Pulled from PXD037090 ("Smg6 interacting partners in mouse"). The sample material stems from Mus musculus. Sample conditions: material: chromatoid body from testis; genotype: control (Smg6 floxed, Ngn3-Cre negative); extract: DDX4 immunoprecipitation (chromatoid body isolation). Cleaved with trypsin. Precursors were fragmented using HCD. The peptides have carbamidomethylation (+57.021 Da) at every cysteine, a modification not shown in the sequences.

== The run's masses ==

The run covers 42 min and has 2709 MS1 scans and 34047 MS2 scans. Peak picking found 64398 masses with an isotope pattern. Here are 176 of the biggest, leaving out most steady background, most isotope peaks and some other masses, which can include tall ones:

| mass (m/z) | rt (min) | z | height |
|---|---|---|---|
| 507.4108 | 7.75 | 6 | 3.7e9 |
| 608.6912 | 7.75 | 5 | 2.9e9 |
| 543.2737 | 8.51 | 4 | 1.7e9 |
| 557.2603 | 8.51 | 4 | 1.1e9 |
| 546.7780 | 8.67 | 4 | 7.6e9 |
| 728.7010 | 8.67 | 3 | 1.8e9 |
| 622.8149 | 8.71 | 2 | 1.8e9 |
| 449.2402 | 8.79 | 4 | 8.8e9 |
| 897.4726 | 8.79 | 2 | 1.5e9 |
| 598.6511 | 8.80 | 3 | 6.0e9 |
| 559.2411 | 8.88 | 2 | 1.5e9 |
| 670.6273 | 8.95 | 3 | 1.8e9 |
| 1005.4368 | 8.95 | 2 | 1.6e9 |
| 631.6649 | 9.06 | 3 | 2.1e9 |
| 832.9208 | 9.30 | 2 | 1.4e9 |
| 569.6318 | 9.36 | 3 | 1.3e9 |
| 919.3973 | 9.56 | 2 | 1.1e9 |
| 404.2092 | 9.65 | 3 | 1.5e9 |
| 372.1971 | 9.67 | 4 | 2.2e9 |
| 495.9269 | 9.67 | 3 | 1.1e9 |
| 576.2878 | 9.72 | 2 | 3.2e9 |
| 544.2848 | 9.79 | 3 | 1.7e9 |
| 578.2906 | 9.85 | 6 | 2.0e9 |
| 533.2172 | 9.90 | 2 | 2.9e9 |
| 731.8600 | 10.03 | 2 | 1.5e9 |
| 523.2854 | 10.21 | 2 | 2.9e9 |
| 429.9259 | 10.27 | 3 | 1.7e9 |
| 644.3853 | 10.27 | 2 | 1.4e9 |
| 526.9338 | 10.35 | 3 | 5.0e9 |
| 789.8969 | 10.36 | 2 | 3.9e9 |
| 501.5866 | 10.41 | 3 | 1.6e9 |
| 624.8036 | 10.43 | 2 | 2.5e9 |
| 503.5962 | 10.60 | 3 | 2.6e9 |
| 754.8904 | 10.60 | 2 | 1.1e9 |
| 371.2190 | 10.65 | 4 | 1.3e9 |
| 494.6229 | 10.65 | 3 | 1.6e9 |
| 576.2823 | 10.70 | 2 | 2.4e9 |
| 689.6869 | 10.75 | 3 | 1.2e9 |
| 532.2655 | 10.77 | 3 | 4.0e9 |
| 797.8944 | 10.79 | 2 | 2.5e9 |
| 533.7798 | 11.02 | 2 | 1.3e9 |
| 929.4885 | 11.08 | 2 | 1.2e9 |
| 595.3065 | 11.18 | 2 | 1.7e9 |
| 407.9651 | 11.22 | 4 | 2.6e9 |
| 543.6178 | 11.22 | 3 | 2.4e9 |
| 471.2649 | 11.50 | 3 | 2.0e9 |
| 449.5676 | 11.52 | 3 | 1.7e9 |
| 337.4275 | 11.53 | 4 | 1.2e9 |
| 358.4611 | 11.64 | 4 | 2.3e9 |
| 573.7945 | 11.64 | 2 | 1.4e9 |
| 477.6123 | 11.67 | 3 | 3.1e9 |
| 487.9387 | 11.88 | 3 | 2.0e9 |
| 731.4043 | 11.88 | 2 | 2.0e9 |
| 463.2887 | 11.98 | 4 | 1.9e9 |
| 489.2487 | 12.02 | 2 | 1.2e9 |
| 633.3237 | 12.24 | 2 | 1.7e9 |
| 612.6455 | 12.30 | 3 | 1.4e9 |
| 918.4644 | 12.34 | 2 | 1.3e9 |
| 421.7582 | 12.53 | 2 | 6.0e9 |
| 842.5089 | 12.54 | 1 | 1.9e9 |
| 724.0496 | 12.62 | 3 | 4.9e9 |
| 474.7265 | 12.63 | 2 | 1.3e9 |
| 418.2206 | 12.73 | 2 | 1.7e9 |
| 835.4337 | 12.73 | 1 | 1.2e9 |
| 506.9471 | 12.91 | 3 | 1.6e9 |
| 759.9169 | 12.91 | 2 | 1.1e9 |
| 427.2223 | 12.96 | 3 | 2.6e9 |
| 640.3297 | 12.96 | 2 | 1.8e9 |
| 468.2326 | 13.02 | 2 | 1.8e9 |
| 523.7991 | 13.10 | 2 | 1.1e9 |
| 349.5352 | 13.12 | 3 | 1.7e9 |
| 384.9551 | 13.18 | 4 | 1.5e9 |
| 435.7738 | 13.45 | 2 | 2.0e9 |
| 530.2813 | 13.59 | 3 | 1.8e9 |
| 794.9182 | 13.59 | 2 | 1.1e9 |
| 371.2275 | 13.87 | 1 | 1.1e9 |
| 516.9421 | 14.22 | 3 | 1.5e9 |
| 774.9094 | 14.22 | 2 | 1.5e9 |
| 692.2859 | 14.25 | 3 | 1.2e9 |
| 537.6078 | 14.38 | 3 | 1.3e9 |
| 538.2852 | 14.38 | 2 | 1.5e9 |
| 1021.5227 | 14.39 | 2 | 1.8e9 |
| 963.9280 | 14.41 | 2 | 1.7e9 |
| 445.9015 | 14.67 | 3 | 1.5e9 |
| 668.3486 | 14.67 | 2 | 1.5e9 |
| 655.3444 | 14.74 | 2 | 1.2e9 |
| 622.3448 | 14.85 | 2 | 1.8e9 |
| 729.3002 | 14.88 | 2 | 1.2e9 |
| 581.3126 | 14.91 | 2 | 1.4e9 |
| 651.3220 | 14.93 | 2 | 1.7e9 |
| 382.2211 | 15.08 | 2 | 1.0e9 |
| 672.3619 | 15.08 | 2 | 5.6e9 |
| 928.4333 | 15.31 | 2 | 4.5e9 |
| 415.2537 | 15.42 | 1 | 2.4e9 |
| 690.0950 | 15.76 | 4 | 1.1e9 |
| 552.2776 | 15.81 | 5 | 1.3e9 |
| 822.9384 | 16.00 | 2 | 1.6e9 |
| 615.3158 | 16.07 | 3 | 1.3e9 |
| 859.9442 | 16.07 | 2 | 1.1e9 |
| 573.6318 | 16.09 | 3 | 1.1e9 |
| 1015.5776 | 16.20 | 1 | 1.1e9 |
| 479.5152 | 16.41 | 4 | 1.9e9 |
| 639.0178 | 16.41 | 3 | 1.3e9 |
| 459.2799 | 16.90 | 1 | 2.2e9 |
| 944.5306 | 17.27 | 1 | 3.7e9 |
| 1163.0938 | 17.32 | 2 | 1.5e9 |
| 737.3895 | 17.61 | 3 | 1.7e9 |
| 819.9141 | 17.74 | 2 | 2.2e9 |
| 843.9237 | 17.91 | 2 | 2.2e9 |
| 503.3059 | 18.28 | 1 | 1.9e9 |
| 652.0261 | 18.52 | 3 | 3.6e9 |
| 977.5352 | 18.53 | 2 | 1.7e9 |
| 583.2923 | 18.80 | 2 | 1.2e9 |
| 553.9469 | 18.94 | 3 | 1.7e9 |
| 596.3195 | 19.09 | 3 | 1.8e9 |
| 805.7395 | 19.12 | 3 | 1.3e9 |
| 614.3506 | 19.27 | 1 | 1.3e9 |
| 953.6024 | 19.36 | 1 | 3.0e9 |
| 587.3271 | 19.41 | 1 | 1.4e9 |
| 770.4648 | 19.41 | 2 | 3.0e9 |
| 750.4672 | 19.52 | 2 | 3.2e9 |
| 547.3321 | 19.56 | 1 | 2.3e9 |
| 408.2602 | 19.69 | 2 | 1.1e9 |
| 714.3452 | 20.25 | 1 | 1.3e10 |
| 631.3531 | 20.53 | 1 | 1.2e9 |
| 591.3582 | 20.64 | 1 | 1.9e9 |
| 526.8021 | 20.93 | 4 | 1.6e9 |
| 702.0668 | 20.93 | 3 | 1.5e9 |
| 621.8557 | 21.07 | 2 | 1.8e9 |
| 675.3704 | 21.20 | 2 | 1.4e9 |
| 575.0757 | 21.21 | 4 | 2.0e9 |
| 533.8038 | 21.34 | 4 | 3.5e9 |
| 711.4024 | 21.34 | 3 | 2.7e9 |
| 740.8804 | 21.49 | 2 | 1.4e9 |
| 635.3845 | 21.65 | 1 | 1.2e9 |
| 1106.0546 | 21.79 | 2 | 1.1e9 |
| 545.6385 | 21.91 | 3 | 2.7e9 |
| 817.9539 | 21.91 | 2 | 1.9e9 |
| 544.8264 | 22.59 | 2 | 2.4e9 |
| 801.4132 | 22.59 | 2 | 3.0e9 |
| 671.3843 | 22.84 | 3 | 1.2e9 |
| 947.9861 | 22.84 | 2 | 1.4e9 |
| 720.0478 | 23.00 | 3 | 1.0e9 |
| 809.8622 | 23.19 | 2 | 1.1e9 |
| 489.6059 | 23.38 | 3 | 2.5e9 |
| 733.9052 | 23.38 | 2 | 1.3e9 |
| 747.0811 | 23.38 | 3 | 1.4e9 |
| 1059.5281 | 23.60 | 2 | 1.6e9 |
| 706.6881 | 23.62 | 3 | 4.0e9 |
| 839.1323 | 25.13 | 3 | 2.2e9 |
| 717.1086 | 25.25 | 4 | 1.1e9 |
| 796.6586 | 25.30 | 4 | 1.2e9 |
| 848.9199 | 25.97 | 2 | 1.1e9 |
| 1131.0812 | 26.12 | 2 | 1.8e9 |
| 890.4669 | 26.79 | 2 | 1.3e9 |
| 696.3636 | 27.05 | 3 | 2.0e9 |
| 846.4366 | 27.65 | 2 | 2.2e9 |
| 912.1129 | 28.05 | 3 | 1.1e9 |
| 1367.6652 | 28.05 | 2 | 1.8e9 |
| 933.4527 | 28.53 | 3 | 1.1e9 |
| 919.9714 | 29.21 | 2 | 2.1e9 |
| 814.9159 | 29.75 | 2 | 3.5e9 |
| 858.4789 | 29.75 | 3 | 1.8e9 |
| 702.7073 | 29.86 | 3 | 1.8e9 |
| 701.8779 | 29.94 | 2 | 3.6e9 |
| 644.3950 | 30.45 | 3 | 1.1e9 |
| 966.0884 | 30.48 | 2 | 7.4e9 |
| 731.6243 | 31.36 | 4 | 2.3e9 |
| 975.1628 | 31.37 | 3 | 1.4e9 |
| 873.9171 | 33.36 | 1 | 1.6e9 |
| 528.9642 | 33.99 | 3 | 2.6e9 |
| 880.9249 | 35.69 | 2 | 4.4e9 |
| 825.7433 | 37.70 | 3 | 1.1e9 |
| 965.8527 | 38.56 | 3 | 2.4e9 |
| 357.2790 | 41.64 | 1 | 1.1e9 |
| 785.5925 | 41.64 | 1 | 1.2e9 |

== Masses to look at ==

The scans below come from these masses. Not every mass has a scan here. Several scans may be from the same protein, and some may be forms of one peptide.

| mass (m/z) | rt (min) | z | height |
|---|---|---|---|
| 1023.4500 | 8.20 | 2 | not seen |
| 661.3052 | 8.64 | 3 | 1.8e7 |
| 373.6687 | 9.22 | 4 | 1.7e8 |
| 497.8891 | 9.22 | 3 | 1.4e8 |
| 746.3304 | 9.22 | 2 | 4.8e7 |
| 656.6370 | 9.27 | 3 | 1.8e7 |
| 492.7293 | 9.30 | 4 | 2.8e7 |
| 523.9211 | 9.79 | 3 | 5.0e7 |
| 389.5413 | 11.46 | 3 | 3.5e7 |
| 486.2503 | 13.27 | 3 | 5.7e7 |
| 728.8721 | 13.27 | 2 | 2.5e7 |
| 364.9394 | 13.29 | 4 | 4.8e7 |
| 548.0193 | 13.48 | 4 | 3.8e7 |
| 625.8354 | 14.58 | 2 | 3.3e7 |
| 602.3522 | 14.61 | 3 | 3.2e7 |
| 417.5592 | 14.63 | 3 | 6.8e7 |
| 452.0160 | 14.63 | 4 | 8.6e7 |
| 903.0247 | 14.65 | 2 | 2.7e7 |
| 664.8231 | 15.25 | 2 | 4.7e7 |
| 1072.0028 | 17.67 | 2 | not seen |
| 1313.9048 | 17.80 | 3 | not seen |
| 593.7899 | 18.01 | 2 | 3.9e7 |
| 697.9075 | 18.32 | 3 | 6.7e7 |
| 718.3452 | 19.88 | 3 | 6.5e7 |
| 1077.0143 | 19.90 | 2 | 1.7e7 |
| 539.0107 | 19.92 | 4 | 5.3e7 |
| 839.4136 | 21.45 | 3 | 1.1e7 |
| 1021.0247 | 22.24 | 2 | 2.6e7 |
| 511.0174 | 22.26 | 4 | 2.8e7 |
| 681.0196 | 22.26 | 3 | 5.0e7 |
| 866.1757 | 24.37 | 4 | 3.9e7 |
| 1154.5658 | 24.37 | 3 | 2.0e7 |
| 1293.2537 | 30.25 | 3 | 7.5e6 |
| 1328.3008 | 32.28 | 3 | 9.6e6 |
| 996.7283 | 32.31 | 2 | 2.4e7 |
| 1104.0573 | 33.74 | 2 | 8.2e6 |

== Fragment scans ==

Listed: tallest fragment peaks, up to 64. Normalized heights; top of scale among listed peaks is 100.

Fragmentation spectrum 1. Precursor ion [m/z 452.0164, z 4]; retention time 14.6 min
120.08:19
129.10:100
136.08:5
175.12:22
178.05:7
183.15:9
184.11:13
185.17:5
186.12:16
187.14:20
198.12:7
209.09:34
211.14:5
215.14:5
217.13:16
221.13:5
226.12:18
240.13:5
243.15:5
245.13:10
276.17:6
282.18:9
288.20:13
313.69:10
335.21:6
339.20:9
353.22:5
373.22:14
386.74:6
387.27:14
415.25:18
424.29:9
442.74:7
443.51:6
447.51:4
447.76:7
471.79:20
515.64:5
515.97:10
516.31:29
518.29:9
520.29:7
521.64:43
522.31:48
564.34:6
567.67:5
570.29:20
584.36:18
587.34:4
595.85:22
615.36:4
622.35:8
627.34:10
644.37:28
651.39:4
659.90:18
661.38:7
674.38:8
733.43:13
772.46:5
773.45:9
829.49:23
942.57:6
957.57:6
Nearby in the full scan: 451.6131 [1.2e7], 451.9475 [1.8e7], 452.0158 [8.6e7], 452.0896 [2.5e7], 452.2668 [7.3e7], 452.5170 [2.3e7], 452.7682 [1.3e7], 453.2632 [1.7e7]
Fragment assignments: {"175.12": "y1+ +R", "288.20": "y2+ +I", "387.27": "y3+ +V", "516.31": "y4+ +E", "644.37": "y5+ +Q", "772.46": "y6+ +K", "386.74": "y6++", "829.49": "y7+ +G", "415.25": "y7++", "942.57": "y8+ +L", "471.79": "y8++", "522.31": "y9++ +T", "595.85": "y10++ +F", "659.90": "y11++ +K", "733.43": "y12++ +F", "521.64": "y13+++ +P", "564.34": "y14+++ +K", "243.15": "b2+ +NK", "615.36": "b5+ +PFK", "627.34": "y5-NH3+", "313.69": "y5-H2O++", "587.34": "y10-NH3++", "651.39": "y11-NH3++", "226.12": "b2-NH3+", "447.51": "precursor-H2O++++", "447.76": "precursor-NH3++++", "186.12": "int GK", "187.14": "int TL-CO", "215.14": "int TL", "217.13": "int PF-CO", "245.13": "int PF", "276.17": "int FK", "373.22": "int KPF", "520.29": "int PFKF", "120.08": "F immonium"}
Peptide call: NKPFKFTLGKQEVIR
Confidence: very strong, 99%
Protein: Peptidyl-prolyl cis-trans isomerase FKBP1A (Fkbp1a, P26883)

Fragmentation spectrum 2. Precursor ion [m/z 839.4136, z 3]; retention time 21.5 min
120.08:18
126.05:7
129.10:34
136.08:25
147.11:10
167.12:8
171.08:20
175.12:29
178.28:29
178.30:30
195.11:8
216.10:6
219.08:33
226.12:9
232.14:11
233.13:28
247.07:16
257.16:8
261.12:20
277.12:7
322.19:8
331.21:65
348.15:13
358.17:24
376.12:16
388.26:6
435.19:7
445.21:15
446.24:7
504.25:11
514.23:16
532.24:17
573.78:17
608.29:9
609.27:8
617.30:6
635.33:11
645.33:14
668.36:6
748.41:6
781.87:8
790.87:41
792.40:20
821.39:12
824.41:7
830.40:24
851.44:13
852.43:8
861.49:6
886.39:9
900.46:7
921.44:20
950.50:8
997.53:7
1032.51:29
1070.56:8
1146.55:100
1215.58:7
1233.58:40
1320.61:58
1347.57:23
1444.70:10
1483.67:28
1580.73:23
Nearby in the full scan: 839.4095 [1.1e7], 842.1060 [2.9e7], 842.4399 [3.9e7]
Fragment assignments: {"147.11": "y1+ +K", "388.26": "y3+ +LQ", "851.44": "y7+", "950.50": "y8+ +V", "1070.56": "y18++", "247.07": "b2+ +DM", "376.12": "b3+ +E", "129.10": "y1-H2O+", "257.16": "y2-H2O+", "645.33": "y11-H2O++", "219.08": "a2+", "120.08": "F immonium"}
Peptide call: DMEFSQQKLTDKNVGFQMLQK with an M+1 precursor
Confidence: moderate, 70%
Runners-up: DMEFSQQKLTDKN[Deamidated]VGFQMLQK (very weak, 15%)
The extra dalton could be deamidation or an isotope peak.
Protein: SURP and G-patch domain-containing protein 2 (Sugp2, Q8CH09), if the peptide is right

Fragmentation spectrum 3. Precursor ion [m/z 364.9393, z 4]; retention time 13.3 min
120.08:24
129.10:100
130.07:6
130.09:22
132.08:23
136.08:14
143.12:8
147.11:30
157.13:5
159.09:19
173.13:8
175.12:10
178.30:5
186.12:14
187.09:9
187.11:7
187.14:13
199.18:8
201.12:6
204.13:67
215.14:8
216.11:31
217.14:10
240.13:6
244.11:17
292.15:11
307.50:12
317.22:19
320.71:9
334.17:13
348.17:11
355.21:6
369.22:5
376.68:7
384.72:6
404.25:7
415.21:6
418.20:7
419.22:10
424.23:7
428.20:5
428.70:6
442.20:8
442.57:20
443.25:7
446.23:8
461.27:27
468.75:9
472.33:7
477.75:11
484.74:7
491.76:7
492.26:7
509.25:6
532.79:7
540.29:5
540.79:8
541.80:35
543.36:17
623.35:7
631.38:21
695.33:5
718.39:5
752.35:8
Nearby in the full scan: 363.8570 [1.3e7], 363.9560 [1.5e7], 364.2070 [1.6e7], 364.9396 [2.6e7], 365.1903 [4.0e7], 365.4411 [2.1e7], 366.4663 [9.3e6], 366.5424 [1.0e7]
Fragment assignments: {"147.11": "y1+ +K", "204.13": "y2+ +G", "317.22": "y3+ +L", "404.25": "y4+ +S", "461.27": "y5+ +G", "631.38": "y7+ +GL", "384.72": "y8++ +H", "477.75": "y10++ +EG", "541.80": "y11++ +K", "442.57": "y13+++ +GW", "442.20": "b8++", "129.10": "y1-H2O+", "130.09": "y1-NH3+", "186.12": "y2-H2O+", "187.11": "y2-NH3+", "468.75": "y10-H2O++", "532.79": "y11-H2O++", "159.09": "W immonium"}
Peptide call: MGWKEGHGLGSLGK
Confidence: very strong, 99%
Protein: SURP and G-patch domain-containing protein 2 (Sugp2, Q8CH09)

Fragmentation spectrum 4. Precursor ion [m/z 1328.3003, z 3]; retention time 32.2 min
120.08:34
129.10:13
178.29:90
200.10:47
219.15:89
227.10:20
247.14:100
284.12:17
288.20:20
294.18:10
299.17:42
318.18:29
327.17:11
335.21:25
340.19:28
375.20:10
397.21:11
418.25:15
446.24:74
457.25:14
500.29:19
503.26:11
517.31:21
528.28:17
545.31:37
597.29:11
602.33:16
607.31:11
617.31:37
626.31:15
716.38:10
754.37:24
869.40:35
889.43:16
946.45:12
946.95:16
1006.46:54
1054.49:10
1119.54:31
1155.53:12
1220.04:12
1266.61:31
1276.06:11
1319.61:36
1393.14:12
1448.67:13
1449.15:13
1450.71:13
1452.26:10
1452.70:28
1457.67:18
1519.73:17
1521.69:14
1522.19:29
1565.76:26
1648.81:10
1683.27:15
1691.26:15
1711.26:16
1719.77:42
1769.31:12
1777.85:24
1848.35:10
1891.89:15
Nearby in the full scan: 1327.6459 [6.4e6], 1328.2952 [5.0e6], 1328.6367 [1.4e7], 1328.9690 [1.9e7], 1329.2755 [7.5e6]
Fragment assignments: {"294.18": "y2+ +FK", "626.31": "y6+", "754.37": "y7+ +Q", "869.40": "y8+ +D", "1006.46": "y9+ +H", "1119.54": "y10+ +L", "1266.61": "y11+ +F", "1452.70": "y12+ +W", "1565.76": "y13+ +L", "1777.85": "y15+ +PD", "889.43": "y15++", "1891.89": "y16+ +N", "946.45": "y16++", "1054.49": "y18++ +TD", "1319.61": "y23++", "1393.14": "y24++ +F", "1521.69": "y26++ +EQ", "1691.26": "y29++ +PEI", "1719.77": "y30++ +G", "1769.31": "y31++ +V", "247.14": "b2+ +FV", "318.18": "b3+ +A", "446.24": "b4+ +Q", "545.31": "b5+ +V", "602.33": "b6+ +G", "129.10": "y1-H2O+", "1448.67": "y25-NH3++", "1711.26": "y30-NH3++", "528.28": "b5-NH3+", "219.15": "a2+", "418.25": "a4+", "517.31": "a5+", "200.10": "int AQ", "227.10": "int PE", "284.12": "int GPE", "299.17": "int VAQ", "340.19": "int PEI", "397.21": "int GPEI", "597.29": "int PEIEQ", "120.08": "F immonium", "946.95": "y16++ iso1", "1522.19": "y26++ iso1"}
Peptide call: FVAQVGPEIEQFSIENSTDNPDLWFLHDQSSSAFK
Confidence: very strong, 99%
Protein: SURP and G-patch domain-containing protein 2 (Sugp2, Q8CH09)

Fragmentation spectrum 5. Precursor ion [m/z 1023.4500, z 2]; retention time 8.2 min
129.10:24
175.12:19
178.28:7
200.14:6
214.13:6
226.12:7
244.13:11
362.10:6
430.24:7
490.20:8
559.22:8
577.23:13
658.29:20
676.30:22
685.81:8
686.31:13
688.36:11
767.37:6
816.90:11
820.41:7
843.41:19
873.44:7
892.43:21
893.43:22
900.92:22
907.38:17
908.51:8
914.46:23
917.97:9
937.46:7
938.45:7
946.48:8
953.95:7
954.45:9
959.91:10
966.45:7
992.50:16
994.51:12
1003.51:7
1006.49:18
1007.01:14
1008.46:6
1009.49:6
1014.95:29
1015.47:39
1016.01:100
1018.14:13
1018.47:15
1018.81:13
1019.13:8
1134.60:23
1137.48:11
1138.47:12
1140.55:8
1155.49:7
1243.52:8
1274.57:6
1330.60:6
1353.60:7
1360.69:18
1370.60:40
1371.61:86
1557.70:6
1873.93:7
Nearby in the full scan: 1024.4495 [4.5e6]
Fragment assignments: {"892.43": "y7+", "1370.60": "y11+", "685.81": "y11++", "362.10": "b3+ +MDD", "490.20": "b4+ +K", "577.23": "b5+ +S", "676.30": "b6+ +V", "129.10": "y1-H2O+", "1353.60": "y11-NH3+", "559.22": "b5-H2O+", "658.29": "b6-H2O+", "1014.95": "precursor-NH3++", "686.31": "y11++ iso1", "893.43": "y7+ iso1"}
Peptide call: MDDKSVPHEDYRSHDSK
Confidence: strong, 90%
Protein: Myelin expression factor 2 (Myef2, Q8C854)

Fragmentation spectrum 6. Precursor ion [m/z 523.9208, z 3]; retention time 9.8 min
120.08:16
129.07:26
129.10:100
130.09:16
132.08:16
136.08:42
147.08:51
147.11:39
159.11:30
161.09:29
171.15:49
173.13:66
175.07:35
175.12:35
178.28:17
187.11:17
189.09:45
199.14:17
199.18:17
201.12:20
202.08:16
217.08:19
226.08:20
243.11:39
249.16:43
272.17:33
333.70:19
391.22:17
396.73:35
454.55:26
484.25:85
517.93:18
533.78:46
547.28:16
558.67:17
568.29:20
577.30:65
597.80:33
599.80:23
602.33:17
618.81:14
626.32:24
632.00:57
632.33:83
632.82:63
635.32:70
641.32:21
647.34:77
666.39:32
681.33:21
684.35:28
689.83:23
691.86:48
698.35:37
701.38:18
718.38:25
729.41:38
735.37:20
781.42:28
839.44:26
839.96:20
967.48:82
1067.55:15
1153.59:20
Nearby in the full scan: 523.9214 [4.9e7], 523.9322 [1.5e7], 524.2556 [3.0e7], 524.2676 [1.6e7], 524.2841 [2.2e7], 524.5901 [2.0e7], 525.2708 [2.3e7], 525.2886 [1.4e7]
Fragment assignments: {"147.11": "y1+ +K", "666.39": "y5+", "333.70": "y5++", "781.42": "y6+ +D", "391.22": "y6++", "967.48": "y8+ +GE", "484.25": "y8++", "533.78": "y9++ +V", "1153.59": "y10+ +S", "577.30": "y10++", "641.32": "y11++ +Q", "698.35": "y12++ +N", "175.07": "b2+ +SS", "129.10": "y1-H2O+", "130.09": "y1-NH3+", "568.29": "y10-H2O++", "632.82": "y11-NH3++", "689.83": "y12-NH3++", "147.08": "a2+", "136.08": "Y immonium"}
Peptide call: SSNQSVGEDSYLRK
Confidence: very strong, 99%
Protein: SURP and G-patch domain-containing protein 2 (Sugp2, Q8CH09)

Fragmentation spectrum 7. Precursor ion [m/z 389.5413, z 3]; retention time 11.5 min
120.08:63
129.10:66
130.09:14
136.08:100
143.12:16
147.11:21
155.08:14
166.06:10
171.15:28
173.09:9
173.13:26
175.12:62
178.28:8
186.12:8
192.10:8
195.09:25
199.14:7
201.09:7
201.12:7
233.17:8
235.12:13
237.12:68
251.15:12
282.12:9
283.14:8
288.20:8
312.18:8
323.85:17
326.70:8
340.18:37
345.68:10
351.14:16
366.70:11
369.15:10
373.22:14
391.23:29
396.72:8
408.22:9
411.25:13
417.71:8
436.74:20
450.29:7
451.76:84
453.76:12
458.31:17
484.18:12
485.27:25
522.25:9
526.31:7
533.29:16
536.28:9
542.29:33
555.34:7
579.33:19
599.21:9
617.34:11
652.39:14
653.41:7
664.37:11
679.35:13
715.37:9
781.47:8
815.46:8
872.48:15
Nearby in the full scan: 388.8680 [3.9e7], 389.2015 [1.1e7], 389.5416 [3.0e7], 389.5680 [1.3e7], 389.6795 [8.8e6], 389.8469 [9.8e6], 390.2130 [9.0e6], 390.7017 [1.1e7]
Fragment assignments: {"175.12": "y1+ +R", "366.70": "y6++", "451.76": "y8++ +GI", "533.29": "y9++ +Y", "555.34": "y5-NH3+", "715.37": "y6-NH3+", "237.12": "a2+", "136.08": "Y immonium"}
Peptide call: TYGICGAIRR
Confidence: moderate, 70%
Protein: Small ribosomal subunit protein eS21 (Rps21, Q9CQR2), if the peptide is right

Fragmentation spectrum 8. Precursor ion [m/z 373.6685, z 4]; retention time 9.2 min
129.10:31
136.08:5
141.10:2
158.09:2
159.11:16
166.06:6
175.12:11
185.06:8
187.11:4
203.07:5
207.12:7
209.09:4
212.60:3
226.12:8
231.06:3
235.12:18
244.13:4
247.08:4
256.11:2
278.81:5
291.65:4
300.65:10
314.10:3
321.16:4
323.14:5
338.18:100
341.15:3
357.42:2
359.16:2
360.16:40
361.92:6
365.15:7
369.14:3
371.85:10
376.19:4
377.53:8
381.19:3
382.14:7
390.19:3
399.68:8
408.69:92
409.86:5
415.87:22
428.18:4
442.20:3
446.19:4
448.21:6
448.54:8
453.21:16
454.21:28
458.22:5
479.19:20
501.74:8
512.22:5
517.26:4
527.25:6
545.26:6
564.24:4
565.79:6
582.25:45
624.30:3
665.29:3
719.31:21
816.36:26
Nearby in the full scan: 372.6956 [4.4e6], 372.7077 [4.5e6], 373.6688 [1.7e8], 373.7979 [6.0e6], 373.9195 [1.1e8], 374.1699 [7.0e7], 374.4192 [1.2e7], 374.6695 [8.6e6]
Relative to scan 5, this peptide measures about 554.24 Da lighter. Moved by the same mass, divided by the ion's charge: that scan's y7+ to 338.18 (y2+ here), y11+ to 816.36 (y6+ here), y11++ to 408.69 (y6++ here).
Fragment assignments: {"175.12": "y1+ +R", "338.18": "y2+ +Y", "453.21": "y3+ +D", "582.25": "y4+ +E", "719.31": "y5+ +H", "360.16": "y5++", "816.36": "y6+ +P", "408.69": "y6++", "458.22": "y7++ +V", "501.74": "y8++ +S", "565.79": "y9++ +K", "377.53": "y9+++", "415.87": "y10+++ +D", "454.21": "y11+++ +D", "247.08": "b2+ +MD", "158.09": "y1-NH3+", "321.16": "y2-NH3+", "564.24": "y4-H2O+", "399.68": "y6-H2O++", "159.11": "int SV-CO", "187.11": "int SV", "203.07": "int DD-CO", "207.12": "int PH-CO", "231.06": "int DD", "235.12": "int PH", "244.13": "int DK", "359.16": "int DDK", "382.14": "int HED", "446.19": "int DDKS", "479.19": "int PHED", "136.08": "Y immonium"}
Peptide call: MDDKSVPHEDYR
Confidence: very strong, 99%
Protein: Myelin expression factor 2 (Myef2, Q8C854)

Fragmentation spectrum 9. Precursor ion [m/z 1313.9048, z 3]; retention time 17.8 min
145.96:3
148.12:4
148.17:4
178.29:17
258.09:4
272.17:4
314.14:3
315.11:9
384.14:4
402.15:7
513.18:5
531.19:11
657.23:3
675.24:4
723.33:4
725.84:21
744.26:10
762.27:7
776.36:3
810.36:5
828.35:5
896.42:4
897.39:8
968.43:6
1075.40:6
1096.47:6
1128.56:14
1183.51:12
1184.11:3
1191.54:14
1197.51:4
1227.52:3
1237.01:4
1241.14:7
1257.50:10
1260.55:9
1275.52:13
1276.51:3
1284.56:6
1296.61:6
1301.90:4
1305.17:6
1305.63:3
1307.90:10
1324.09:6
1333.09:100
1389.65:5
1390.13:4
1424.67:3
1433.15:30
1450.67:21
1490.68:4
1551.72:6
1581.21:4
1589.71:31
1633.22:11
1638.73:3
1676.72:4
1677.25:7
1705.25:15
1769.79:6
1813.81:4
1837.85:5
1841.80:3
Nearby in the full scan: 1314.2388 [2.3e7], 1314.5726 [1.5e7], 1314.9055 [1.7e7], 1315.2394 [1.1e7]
Fragment assignments: {"272.17": "y2+ +PR", "723.33": "y6+", "810.36": "y7+ +S", "897.39": "y8+ +S", "968.43": "y9+ +A", "1096.47": "y10+ +Q", "1183.51": "y11+ +S", "1296.61": "y12+ +L", "1450.67": "y14+ +PG", "725.84": "y14++", "1551.72": "y15+ +T", "776.36": "y15++", "1638.73": "y16+ +S", "1837.85": "y18+ +QA", "1191.54": "y23++", "1284.56": "y25++ +GE", "1333.09": "y26++ +P", "1389.65": "y27++ +I", "1433.15": "y28++ +S", "1490.68": "y29++ +D", "1589.71": "y31++ +PT", "1633.22": "y32++ +S", "1676.72": "y33++ +S", "1705.25": "y34++ +G", "1769.79": "y35++ +E", "1841.80": "y37++ +GS", "1260.55": "y38+++ +P", "258.09": "b2+ +CP", "315.11": "b3+ +G", "402.15": "b4+ +S", "531.19": "b5+ +E", "675.24": "b7+ +GS", "762.27": "b8+ +S", "1075.40": "b11+ +PTD", "1275.52": "b13+ +SI", "1324.09": "y26-H2O++", "1424.67": "y28-NH3++", "1581.21": "y31-NH3++", "384.14": "b4-H2O+", "513.18": "b5-H2O+", "657.23": "b7-H2O+", "744.26": "b8-H2O+", "1257.50": "b13-H2O+", "1237.01": "b25-NH3++", "1307.90": "precursor-H2O+++", "314.14": "int PTD"}
Peptide call: CPGSEGSSPTDSIPGEGSREDQASTPGLSQASSGSCFPR
Confidence: very strong, 98%
Protein: SURP and G-patch domain-containing protein 2 (Sugp2, Q8CH09)

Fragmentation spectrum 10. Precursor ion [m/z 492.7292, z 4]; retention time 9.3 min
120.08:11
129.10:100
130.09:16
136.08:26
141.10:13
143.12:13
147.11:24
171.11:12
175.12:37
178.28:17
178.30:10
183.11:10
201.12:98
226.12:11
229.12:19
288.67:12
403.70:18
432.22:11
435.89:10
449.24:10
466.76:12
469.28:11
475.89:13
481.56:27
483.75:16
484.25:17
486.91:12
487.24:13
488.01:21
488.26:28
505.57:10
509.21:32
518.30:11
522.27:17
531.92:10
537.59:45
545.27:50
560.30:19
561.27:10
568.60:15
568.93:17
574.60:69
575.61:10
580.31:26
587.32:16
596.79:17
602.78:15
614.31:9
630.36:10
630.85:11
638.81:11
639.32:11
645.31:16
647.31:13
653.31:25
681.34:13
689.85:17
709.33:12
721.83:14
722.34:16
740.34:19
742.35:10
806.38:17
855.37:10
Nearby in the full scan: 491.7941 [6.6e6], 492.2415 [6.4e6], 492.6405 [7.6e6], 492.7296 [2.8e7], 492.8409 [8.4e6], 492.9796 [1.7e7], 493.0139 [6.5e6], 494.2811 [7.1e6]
Fragment assignments: {"175.12": "y1+ +R", "545.27": "y9++", "602.78": "y10++ +D", "653.31": "y11++ +T", "721.83": "y12++ +H", "481.56": "y12+++", "537.59": "y14+++ +PA", "229.12": "b2+ +DL", "201.12": "a2+", "120.08": "F immonium", "722.34": "y12++ iso1"}
Peptide call: DLEPAHTDSRDQSFGHR
Confidence: strong, 90%
Protein: SURP and G-patch domain-containing protein 2 (Sugp2, Q8CH09)

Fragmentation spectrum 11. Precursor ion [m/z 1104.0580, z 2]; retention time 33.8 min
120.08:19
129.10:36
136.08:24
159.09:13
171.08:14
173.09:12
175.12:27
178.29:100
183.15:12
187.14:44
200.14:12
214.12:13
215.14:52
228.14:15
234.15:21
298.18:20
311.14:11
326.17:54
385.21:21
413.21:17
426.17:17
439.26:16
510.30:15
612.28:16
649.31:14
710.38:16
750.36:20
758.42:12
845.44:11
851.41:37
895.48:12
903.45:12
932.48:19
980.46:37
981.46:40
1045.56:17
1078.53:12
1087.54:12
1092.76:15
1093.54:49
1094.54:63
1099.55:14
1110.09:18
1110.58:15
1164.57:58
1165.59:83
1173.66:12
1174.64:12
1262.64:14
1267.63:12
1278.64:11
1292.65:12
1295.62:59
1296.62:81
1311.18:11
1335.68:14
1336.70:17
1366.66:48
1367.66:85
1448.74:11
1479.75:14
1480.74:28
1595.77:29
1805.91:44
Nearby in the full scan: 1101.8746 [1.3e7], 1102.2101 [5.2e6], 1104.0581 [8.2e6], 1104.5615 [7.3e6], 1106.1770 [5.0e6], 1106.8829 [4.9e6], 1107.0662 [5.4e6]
Fragment assignments: {"175.12": "y1+ +R", "649.31": "y5+", "750.36": "y6+ +T", "851.41": "y7+ +T", "980.46": "y8+ +E", "1093.54": "y9+ +L", "1164.57": "y10+ +A", "1295.62": "y11+ +M", "1366.66": "y12+ +A", "1479.75": "y13+ +L", "215.14": "b2+ +TL", "298.18": "b3-H2O+", "385.21": "b4-H2O+", "710.38": "b7-H2O+", "187.14": "a2+", "326.17": "int PLD", "413.21": "int SPLD", "439.26": "int PLDL", "510.30": "int PLDLA", "981.46": "y8+ iso1", "1094.54": "y9+ iso1", "1165.59": "y10+ iso1", "1296.62": "y11+ iso1"}
Peptide call: TLTSPLDLAMALETTNSLCR
Confidence: very strong, 99%
Protein: SURP and G-patch domain-containing protein 2 (Sugp2, Q8CH09)

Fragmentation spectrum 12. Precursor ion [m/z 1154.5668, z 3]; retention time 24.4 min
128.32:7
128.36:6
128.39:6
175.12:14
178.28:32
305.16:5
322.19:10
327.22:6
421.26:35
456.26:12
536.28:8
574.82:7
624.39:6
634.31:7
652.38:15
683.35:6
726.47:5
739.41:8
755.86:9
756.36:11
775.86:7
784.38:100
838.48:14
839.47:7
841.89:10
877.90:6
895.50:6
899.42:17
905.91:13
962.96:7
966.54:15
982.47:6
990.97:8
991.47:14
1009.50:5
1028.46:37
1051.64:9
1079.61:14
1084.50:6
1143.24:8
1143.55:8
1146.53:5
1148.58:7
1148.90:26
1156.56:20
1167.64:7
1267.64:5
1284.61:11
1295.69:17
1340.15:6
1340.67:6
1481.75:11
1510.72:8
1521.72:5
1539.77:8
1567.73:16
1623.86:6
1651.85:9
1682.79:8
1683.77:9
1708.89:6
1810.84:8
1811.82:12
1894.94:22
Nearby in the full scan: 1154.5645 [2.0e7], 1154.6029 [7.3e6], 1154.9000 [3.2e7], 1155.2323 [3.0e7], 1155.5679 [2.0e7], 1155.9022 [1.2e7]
Fragment assignments: {"175.12": "y1+ +R", "322.19": "y2+ +F", "421.26": "y3+ +V", "536.28": "y4+ +D", "683.35": "y5+ +F", "899.42": "y7+ +DT", "1028.46": "y8+ +E", "1156.56": "y9+ +K", "1284.61": "y10+ +Q", "1510.72": "y12+ +PE", "755.86": "y12++", "1567.73": "y13+ +G", "784.38": "y13++", "1682.79": "y14+ +D", "841.89": "y14++", "1810.84": "y16+ +GA", "905.91": "y16++", "990.97": "y18++ +GL", "327.22": "b3+ +GIR", "456.26": "b4+ +E", "652.38": "b6+ +PV", "739.41": "b7+ +S", "838.48": "b8+ +V", "895.50": "b9+ +G", "966.54": "b10+ +A", "1079.61": "b11+ +L", "1295.69": "b13+ +SE", "1481.75": "b15+ +GE", "1651.85": "b17+ +GL", "1708.89": "b18+ +G", "1894.94": "b20+ +AD", "305.16": "y2-NH3+", "634.31": "y10-NH3++", "775.86": "y13-NH3++", "574.82": "b12-H2O++", "624.39": "a6+", "1623.86": "a17+", "1148.90": "precursor-NH3+++", "756.36": "y12++ iso1", "991.47": "y18++ iso1"}
Peptide call: GIREPVSVGALSEGEGLGADGPEQKEDTFDVFR
Confidence: very strong, 99%
Protein: SURP and G-patch domain-containing protein 2 (Sugp2, Q8CH09)

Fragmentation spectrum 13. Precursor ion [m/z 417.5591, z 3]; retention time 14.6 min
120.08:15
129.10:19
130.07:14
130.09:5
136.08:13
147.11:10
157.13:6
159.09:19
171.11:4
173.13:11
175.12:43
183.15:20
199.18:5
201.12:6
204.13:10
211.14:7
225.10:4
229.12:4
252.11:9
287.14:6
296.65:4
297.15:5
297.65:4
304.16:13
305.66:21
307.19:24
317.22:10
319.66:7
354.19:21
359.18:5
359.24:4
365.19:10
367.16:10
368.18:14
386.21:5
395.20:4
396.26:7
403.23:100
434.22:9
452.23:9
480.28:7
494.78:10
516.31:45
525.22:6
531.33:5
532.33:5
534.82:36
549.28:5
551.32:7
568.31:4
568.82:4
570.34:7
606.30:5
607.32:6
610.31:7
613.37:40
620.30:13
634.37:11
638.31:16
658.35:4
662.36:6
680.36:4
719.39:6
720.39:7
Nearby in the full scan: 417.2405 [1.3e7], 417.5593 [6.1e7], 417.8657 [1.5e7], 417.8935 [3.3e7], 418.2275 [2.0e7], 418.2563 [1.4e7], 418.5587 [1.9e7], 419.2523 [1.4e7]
Fragment assignments: {"175.12": "y1+ +R", "304.16": "y2+ +E", "403.23": "y3+ +V", "516.31": "y4+ +I", "613.37": "y5+ +P", "307.19": "y5++", "365.19": "b3+ +LNH", "452.23": "b4+ +S", "638.31": "b5+ +W", "319.66": "b5++", "368.18": "b6++ +P", "287.14": "y2-NH3+", "386.21": "y3-NH3+", "434.22": "b4-H2O+", "620.30": "b5-H2O+", "359.18": "b6-H2O++", "610.31": "a5+", "183.15": "int PI-CO", "201.12": "int VE-CO", "211.14": "int PI", "225.10": "int HS", "229.12": "int VE", "252.11": "int NH", "525.22": "int NHSW", "159.09": "W immonium"}
Peptide call: LNHSWPIVER
Confidence: very strong, 99%
Protein: SURP and G-patch domain-containing protein 2 (Sugp2, Q8CH09)
Probably mixed in: MKEIAEAYLGK (3+), giving y1+ 147.11, y2+ 204.13, y3+ 317.22, y4+ 480.28, y5+ 551.32, y6+ 680.36

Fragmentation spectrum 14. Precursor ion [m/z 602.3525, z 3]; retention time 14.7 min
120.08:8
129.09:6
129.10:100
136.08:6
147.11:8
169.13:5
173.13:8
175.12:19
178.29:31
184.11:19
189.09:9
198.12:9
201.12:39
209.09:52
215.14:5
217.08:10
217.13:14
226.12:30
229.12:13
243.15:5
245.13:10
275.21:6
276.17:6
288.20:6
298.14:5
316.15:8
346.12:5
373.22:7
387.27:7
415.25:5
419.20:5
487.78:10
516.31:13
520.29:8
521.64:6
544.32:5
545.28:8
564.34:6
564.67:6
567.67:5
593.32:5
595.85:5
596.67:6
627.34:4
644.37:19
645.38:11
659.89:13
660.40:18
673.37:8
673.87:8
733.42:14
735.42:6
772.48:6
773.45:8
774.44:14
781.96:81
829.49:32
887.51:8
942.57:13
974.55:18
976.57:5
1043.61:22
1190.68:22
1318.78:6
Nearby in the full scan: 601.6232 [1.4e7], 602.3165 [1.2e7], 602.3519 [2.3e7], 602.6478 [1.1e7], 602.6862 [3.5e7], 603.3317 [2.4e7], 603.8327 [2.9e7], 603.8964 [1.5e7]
The same neutral mass as scan 1, at another charge and at about the same time. Shared peaks include that scan's y6+, y7+, y7++, y8+, y10++, y11++, y12++ and y14+++.
Fragment assignments: {"175.12": "y1+ +R", "288.20": "y2+ +I", "387.27": "y3+ +V", "516.31": "y4+ +E", "644.37": "y5+ +Q", "772.48": "y6+ +K", "829.49": "y7+ +G", "415.25": "y7++", "942.57": "y8+ +L", "1043.61": "y9+ +T", "1190.68": "y10+ +F", "595.85": "y10++", "1318.78": "y11+ +K", "659.89": "y11++", "733.42": "y12++ +F", "781.96": "y13++ +P", "564.34": "y14+++ +K", "243.15": "b2+ +NK", "976.57": "b8+", "645.38": "b11++ +GKQ", "627.34": "y5-NH3+", "773.45": "y13-NH3++", "226.12": "b2-NH3+", "596.67": "precursor-NH3+++", "201.12": "int EV-CO", "215.14": "int TL", "217.13": "int PF-CO", "229.12": "int EV", "245.13": "int PF", "276.17": "int FK", "373.22": "int KPF", "520.29": "int PFKF", "120.08": "F immonium", "660.40": "y11++ iso1"}
Peptide call: NKPFKFTLGKQEVIR
Confidence: very strong, 99%
Protein: Peptidyl-prolyl cis-trans isomerase FKBP1A (Fkbp1a, P26883)

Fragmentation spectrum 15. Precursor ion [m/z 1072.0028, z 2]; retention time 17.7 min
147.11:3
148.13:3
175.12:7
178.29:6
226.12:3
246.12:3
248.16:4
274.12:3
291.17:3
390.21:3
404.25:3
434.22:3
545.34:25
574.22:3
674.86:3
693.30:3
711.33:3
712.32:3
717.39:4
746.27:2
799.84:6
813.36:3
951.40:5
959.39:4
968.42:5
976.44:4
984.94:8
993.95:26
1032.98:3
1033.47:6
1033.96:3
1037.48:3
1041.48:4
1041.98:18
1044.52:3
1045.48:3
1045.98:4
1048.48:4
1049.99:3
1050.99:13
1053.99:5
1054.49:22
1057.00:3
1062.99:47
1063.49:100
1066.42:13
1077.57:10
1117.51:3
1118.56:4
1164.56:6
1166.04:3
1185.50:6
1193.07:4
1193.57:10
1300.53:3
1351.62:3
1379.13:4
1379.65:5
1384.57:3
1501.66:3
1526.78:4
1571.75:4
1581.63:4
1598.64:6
Fragment assignments: {"175.12": "y1+ +R", "545.34": "y5+", "717.39": "y7+ +GD", "1077.57": "y10+ +FGR", "674.86": "y12++ +RD", "951.40": "b9+", "1066.42": "b10+ +D", "1598.64": "b15+", "799.84": "b15++", "984.94": "b19++", "1581.63": "b15-NH3+", "976.44": "b19-NH3++", "1062.99": "precursor-H2O++", "1063.49": "precursor-NH3++"}
Peptide call: GAMTSSMERDFGRGDIGLSR
Confidence: strong, 90%
Protein: Myelin expression factor 2 (Myef2, Q8C854)

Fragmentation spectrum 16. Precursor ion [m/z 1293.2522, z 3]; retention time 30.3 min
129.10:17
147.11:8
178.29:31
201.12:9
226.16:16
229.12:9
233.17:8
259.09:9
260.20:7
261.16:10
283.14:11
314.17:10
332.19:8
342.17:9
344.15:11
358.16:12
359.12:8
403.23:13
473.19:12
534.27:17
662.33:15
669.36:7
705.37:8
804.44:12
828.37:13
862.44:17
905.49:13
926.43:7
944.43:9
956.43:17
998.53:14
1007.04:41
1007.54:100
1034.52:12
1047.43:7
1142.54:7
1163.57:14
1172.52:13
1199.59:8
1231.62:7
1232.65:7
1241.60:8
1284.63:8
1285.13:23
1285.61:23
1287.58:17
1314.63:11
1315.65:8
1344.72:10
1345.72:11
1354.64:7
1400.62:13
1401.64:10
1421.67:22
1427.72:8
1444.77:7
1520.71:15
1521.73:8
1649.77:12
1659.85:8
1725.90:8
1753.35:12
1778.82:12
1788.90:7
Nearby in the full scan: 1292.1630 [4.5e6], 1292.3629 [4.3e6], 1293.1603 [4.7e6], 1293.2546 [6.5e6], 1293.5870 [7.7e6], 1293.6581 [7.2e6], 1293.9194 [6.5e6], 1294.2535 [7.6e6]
Fragment assignments: {"147.11": "y1+ +K", "260.20": "y2+ +I", "804.44": "y7+", "905.49": "y8+ +T", "1034.52": "y9+ +E", "1163.57": "y10+ +E", "1421.67": "y12+ +EE", "1649.77": "y14+ +EV", "1778.82": "y15+ +E", "342.17": "b3+ +[Acetyl]-ADI", "828.37": "b7+", "956.43": "b8+ +Q", "1172.52": "b10+ +SE", "1400.62": "b12+ +LD", "129.10": "y1-H2O+", "314.17": "a3+", "1287.58": "precursor-NH3+++", "344.15": "int DID", "358.16": "int ELD", "359.12": "int DQD", "473.19": "int DLED"}
Peptide call: [Acetyl]-ADIDNKEQSELDQDLEDVEEVEEEETGEETKIK
Confidence: very strong, 99%
Protein: Nucleosome assembly protein 1-like 1 (Nap1l1, P28656)

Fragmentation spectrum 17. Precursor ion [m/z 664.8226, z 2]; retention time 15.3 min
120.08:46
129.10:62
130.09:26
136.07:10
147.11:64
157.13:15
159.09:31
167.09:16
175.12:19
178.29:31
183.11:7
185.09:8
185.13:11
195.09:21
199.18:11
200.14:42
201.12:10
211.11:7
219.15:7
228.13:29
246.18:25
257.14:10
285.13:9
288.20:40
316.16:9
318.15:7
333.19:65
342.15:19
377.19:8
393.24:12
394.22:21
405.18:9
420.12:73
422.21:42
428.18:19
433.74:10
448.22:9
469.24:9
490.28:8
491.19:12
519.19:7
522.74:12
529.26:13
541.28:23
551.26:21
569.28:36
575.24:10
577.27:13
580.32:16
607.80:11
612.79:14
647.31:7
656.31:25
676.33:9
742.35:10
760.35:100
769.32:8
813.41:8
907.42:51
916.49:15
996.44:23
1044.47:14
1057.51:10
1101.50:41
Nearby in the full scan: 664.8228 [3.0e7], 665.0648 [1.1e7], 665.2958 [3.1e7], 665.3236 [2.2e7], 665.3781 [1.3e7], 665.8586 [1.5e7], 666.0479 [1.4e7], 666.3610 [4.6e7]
Fragment assignments: {"147.11": "y1+ +K", "333.19": "y2+ +W", "448.22": "y3+ +D", "760.35": "y6+ +PSQ", "907.42": "y7+ +F", "1044.47": "y8+ +H", "522.74": "y8++", "1101.50": "y9+ +G", "551.26": "y9++", "607.80": "y10++ +L", "228.13": "b2+ +NL", "422.21": "b4+ +GH", "569.28": "b5+ +F", "996.44": "b9+", "129.10": "y1-H2O+", "130.09": "y1-NH3+", "316.16": "y2-NH3+", "742.35": "y6-H2O+", "211.11": "b2-NH3+", "405.18": "b4-NH3+", "200.14": "a2+", "394.22": "a4+", "541.28": "a5+", "656.31": "precursor-NH3++", "167.09": "int GH-CO", "185.09": "int PS", "195.09": "int GH", "257.14": "int HF-CO", "285.13": "int HF", "342.15": "int GHF", "428.18": "int PSQD", "120.08": "F immonium", "159.09": "W immonium"}
Peptide call: NLGHFPSQDWK
Confidence: very strong, 99%
Protein: SURP and G-patch domain-containing protein 2 (Sugp2, Q8CH09)

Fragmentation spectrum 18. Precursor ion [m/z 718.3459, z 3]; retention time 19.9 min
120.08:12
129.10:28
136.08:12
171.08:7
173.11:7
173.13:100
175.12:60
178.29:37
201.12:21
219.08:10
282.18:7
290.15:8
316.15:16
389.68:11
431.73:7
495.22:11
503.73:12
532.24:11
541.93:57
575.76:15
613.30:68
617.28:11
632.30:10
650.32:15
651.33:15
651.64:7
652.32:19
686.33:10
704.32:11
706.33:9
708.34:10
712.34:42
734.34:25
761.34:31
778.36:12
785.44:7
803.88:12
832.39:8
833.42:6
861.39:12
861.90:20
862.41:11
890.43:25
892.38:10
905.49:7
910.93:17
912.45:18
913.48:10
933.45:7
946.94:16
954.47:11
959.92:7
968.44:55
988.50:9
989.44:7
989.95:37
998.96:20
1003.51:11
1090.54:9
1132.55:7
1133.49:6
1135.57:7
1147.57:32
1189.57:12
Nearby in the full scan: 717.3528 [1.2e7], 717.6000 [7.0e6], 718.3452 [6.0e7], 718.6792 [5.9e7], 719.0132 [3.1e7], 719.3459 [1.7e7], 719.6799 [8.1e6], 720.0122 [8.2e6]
Fragment assignments: {"175.12": "y1+ +R", "290.15": "y2+ +D", "778.36": "y7+", "389.68": "y7++", "503.73": "y9++ +PM", "532.24": "y10++ +G", "575.76": "y11++ +S", "632.30": "y12++ +L", "734.34": "y14++ +GF", "613.30": "y17+++ +VDR", "651.64": "y18+++ +D", "201.12": "b2+ +SI", "316.15": "b3+ +D", "890.43": "b8+", "1003.51": "b9+ +L", "1090.54": "b10+ +S", "1147.57": "b11+ +G", "989.95": "b19++", "617.28": "y5-NH3+", "761.34": "y7-NH3+", "892.38": "y8-NH3+", "989.44": "y9-NH3+", "495.22": "y9-NH3++", "803.88": "y15-NH3++", "861.39": "y16-NH3++", "910.93": "y17-NH3++", "968.44": "y18-NH3++", "708.34": "b14-NH3++", "173.13": "a2+", "712.34": "precursor-H2O+++", "120.08": "F immonium", "861.90": "y16-NH3++ iso1"}
Peptide call: SIDVDRGFLSGPMGSGMRDR
Confidence: very strong, 99%
Protein: Myelin expression factor 2 (Myef2, Q8C854)

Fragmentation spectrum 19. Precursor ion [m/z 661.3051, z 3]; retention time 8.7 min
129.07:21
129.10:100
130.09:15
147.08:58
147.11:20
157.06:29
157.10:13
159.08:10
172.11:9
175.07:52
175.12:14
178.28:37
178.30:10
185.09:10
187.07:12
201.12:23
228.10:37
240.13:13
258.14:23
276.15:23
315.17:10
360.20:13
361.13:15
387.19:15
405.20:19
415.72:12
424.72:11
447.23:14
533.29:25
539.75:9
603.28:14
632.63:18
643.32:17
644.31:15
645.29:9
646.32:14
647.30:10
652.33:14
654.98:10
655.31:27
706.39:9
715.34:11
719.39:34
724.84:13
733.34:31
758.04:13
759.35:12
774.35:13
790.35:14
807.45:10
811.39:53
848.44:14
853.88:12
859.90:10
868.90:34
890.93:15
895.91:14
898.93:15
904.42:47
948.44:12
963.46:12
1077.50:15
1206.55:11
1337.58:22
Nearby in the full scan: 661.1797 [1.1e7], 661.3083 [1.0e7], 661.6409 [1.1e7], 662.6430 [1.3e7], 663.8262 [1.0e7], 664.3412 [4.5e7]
Fragment assignments: {"147.11": "y1+ +K", "276.15": "y2+ +E", "405.20": "y3+ +E", "533.29": "y4+ +K", "719.39": "y6+ +SV", "360.20": "y6++", "848.44": "y7+ +E", "424.72": "y7++", "963.46": "y8+ +D", "1077.50": "y9+ +N", "1206.55": "y10+ +E", "1337.58": "y11+ +M", "733.34": "y12++ +K", "811.39": "y14++ +GV", "868.90": "y15++ +N[Deamidated]", "904.42": "y16++ +A", "603.28": "y16+++", "175.07": "b2+ +SS", "361.13": "b4+ +AN[Deamidated]", "853.88": "b16++", "129.10": "y1-H2O+", "130.09": "y1-NH3+", "258.14": "y2-H2O+", "387.19": "y3-H2O+", "415.72": "y7-H2O++", "724.84": "y12-NH3++", "859.90": "y15-H2O++", "895.91": "y16-NH3++", "157.06": "b2-H2O+", "228.10": "b3-H2O+", "147.08": "a2+", "157.10": "int GV", "159.08": "int SA", "187.07": "int AN[Deamidated]"}
Peptide call: SSAN[Deamidated]GVKMENDESVKEEK
Confidence: very strong, 99%
Protein: Myelin expression factor 2 (Myef2, Q8C854)

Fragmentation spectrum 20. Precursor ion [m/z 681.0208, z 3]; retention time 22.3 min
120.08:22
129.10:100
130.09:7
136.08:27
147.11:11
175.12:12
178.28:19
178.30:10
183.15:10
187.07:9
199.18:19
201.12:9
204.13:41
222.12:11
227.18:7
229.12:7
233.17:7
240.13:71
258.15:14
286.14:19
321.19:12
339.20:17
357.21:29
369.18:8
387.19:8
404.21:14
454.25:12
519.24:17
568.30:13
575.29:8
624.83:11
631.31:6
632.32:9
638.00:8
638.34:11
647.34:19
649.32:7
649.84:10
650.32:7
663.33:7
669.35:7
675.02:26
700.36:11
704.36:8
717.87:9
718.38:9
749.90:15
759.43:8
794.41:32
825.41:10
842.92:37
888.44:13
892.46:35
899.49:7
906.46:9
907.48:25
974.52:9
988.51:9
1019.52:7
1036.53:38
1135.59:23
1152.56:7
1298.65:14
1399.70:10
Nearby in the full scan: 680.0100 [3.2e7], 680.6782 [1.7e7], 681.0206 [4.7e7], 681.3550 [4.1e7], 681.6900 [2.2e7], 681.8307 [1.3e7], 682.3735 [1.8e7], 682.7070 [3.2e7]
Fragment assignments: {"147.11": "y1+ +K", "204.13": "y2+ +G", "404.21": "y4+ +AE", "519.24": "y5+ +D", "647.34": "y6+ +K", "794.41": "y7+ +F", "907.48": "y8+ +L", "454.25": "y8++", "1036.53": "y9+ +E", "1135.59": "y10+ +V", "568.30": "y10++", "1298.65": "y11+ +Y", "649.84": "y11++", "1399.70": "y12+ +T", "700.36": "y12++", "749.90": "y13++ +V", "842.92": "y15++ +GE", "892.46": "y16++ +V", "638.00": "y17+++ +K", "258.15": "b2+ +EK", "357.21": "b3+ +V", "906.46": "b8+", "129.10": "y1-H2O+", "130.09": "y1-NH3+", "387.19": "y4-NH3+", "1019.52": "y9-NH3+", "240.13": "b2-H2O+", "339.20": "b3-H2O+", "888.44": "b8-H2O+", "988.51": "b9-NH3+", "675.02": "precursor-H2O+++", "187.07": "int GE", "201.12": "int VT", "229.12": "int EV", "286.14": "int VGE", "120.08": "F immonium", "136.08": "Y immonium", "638.34": "y17+++ iso1"}
Peptide call: EKVGEVTYVELFKDAEGK
Confidence: very strong, 99%
Protein: Myelin expression factor 2 (Myef2, Q8C854)

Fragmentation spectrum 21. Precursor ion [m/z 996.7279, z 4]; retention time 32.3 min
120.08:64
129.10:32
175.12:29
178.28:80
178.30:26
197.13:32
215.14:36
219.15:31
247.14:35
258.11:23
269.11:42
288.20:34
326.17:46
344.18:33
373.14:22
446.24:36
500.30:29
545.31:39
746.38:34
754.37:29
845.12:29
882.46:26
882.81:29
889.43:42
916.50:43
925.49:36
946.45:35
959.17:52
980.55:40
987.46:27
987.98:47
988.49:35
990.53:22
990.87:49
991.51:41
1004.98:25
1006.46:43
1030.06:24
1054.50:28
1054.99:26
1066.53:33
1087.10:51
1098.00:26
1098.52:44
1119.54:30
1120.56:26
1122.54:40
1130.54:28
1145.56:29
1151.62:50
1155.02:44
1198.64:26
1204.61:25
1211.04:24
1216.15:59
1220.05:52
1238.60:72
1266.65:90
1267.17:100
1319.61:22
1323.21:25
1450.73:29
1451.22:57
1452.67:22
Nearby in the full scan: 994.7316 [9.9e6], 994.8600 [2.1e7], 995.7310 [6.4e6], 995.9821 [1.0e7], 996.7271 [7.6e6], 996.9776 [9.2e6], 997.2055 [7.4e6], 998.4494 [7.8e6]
Fragment assignments: {"754.37": "y7+", "1006.46": "y9+ +HD", "1119.54": "y10+ +L", "1452.67": "y12+ +WF", "889.43": "y15++ +PDL", "946.45": "y16++ +N", "1054.50": "y18++ +TD", "1098.00": "y19++ +S", "1155.02": "y20++ +N", "1319.61": "y23++ +SIE", "247.14": "b2+ +FV", "446.24": "b4+ +AQ", "545.31": "b5+ +V", "129.10": "y1-H2O+", "1211.04": "y21-NH3++", "219.15": "a2+", "326.17": "int PDL", "120.08": "F immonium"}
Peptide call: FVAQVGPEIEQFSIENSTDNPDLWFLHDQSSSAFK with an M+1 precursor
Confidence: strong, 90%
Protein: SURP and G-patch domain-containing protein 2 (Sugp2, Q8CH09)

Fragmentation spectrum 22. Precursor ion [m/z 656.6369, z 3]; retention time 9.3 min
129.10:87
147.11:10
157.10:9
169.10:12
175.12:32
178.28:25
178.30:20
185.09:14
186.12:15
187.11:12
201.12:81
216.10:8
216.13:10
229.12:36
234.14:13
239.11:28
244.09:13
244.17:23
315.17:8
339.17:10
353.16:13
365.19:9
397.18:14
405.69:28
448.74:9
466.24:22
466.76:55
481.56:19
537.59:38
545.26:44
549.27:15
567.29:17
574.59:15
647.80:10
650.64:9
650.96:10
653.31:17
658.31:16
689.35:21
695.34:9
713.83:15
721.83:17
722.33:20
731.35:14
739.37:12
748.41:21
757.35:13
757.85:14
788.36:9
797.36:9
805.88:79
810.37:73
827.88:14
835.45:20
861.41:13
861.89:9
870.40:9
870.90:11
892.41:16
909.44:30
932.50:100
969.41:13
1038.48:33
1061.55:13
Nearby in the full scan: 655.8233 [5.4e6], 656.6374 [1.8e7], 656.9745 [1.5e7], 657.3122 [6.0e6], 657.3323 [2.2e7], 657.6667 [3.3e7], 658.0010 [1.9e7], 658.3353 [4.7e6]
Same neutral mass as scan 10, at another charge and at about the same time. The peaks in common include that scan's b2+, y1+, y9++, y11++, y12++ and y14+++.
Fragment assignments: {"175.12": "y1+ +R", "731.35": "y6+", "545.26": "y9++ +SRD", "653.31": "y11++ +TD", "721.83": "y12++ +H", "757.35": "y13++ +A", "805.88": "y14++ +P", "537.59": "y14+++", "870.40": "y15++ +E", "229.12": "b2+ +DL", "797.36": "y14-NH3++", "861.89": "y15-NH3++", "201.12": "a2+", "650.64": "precursor-H2O+++", "650.96": "precursor-NH3+++", "722.33": "y12++ iso1", "757.85": "y13++ iso1", "870.90": "y15++ iso1"}
Peptide call: DLEPAHTDSRDQSFGHR
Confidence: very strong, 99%
Protein: SURP and G-patch domain-containing protein 2 (Sugp2, Q8CH09)
Probably mixed in: THNLTQDVEPSTSTSKPK (3+), giving y1+ 147.11, b2+ 239.11, y2+ 244.17, b3+ 353.16, b4+ 466.24, b5+ 567.29, b6+ 695.34, b7+ 810.37, y8+ 835.45, b8+ 909.44, y9+ 932.50, b9+ 1038.48, y10+ 1061.55

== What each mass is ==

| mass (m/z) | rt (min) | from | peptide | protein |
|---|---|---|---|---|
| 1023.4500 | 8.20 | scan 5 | MDDKSVPHEDYRSHDSK | Myef2 |
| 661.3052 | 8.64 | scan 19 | SSAN[Deamidated]GVKMENDESVKEEK | Myef2 |
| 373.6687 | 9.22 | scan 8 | MDDKSVPHEDYR | Myef2 |
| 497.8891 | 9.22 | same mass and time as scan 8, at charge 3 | MDDKSVPHEDYR | Myef2 |
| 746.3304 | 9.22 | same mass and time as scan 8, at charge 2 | MDDKSVPHEDYR | Myef2 |
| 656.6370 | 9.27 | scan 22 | DLEPAHTDSRDQSFGHR | Sugp2 |
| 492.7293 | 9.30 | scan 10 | DLEPAHTDSRDQSFGHR | Sugp2 |
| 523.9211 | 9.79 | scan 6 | SSNQSVGEDSYLRK | Sugp2 |
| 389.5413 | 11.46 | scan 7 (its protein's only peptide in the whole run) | TYGICGAIRR (uncertain) | Rps21, if the peptide is right (rests on one peptide) |
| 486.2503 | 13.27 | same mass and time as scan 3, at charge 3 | MGWKEGHGLGSLGK | Sugp2 |
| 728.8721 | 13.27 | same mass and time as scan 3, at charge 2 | MGWKEGHGLGSLGK | Sugp2 |
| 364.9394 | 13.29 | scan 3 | MGWKEGHGLGSLGK | Sugp2 |
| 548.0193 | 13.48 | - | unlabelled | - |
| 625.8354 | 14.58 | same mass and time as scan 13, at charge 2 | LNHSWPIVER | Sugp2 |
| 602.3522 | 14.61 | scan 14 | NKPFKFTLGKQEVIR | Fkbp1a |
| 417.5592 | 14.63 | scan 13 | LNHSWPIVER | Sugp2 |
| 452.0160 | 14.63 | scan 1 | NKPFKFTLGKQEVIR | Fkbp1a |
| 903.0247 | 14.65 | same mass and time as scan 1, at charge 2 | NKPFKFTLGKQEVIR | Fkbp1a |
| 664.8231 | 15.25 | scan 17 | NLGHFPSQDWK | Sugp2 |
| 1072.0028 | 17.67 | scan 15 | GAMTSSMERDFGRGDIGLSR | Myef2 |
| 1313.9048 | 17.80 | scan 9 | CPGSEGSSPTDSIPGEGSREDQASTPGLSQASSGSCFPR | Sugp2 |
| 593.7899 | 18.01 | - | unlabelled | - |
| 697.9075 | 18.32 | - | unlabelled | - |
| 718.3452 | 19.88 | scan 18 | SIDVDRGFLSGPMGSGMRDR | Myef2 |
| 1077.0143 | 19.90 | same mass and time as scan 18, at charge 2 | SIDVDRGFLSGPMGSGMRDR | Myef2 |
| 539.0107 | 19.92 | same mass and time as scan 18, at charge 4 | SIDVDRGFLSGPMGSGMRDR | Myef2 |
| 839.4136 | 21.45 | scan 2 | DMEFSQQKLTDKNVGFQMLQK with an M+1 precursor (uncertain) | Sugp2, if the peptide is right |
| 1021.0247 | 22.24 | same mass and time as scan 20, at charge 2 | EKVGEVTYVELFKDAEGK | Myef2 |
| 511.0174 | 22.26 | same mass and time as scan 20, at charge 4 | EKVGEVTYVELFKDAEGK | Myef2 |
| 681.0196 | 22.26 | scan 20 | EKVGEVTYVELFKDAEGK | Myef2 |
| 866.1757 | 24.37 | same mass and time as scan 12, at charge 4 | GIREPVSVGALSEGEGLGADGPEQKEDTFDVFR | Sugp2 |
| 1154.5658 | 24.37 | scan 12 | GIREPVSVGALSEGEGLGADGPEQKEDTFDVFR | Sugp2 |
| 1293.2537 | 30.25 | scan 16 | [Acetyl]-ADIDNKEQSELDQDLEDVEEVEEEETGEETKIK | Nap1l1 |
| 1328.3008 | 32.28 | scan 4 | FVAQVGPEIEQFSIENSTDNPDLWFLHDQSSSAFK | Sugp2 |
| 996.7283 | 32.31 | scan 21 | FVAQVGPEIEQFSIENSTDNPDLWFLHDQSSSAFK with an M+1 precursor | Sugp2 |
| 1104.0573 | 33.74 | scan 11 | TLTSPLDLAMALETTNSLCR | Sugp2 |

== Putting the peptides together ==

- Scans 3, 4, 6, 9, 10, 11, 12, 13, 17, 21 and 22: 9 peptides of SURP and G-patch domain-containing protein 2 (Sugp2, Q8CH09). These scans cover residues 89-102, 107-134, 448-467, 623-632, 777-811, 897-935 and 1007-1053 of its 1067 residues. Scan 2 may belong here too.
- Scans 5, 8, 15, 18, 19 and 20: 6 peptides of Myelin expression factor 2 (Myef2, Q8C854). These scans cover residues 38-55, 113-130, 298-314, 398-417 and 489-508 of its 591 residues.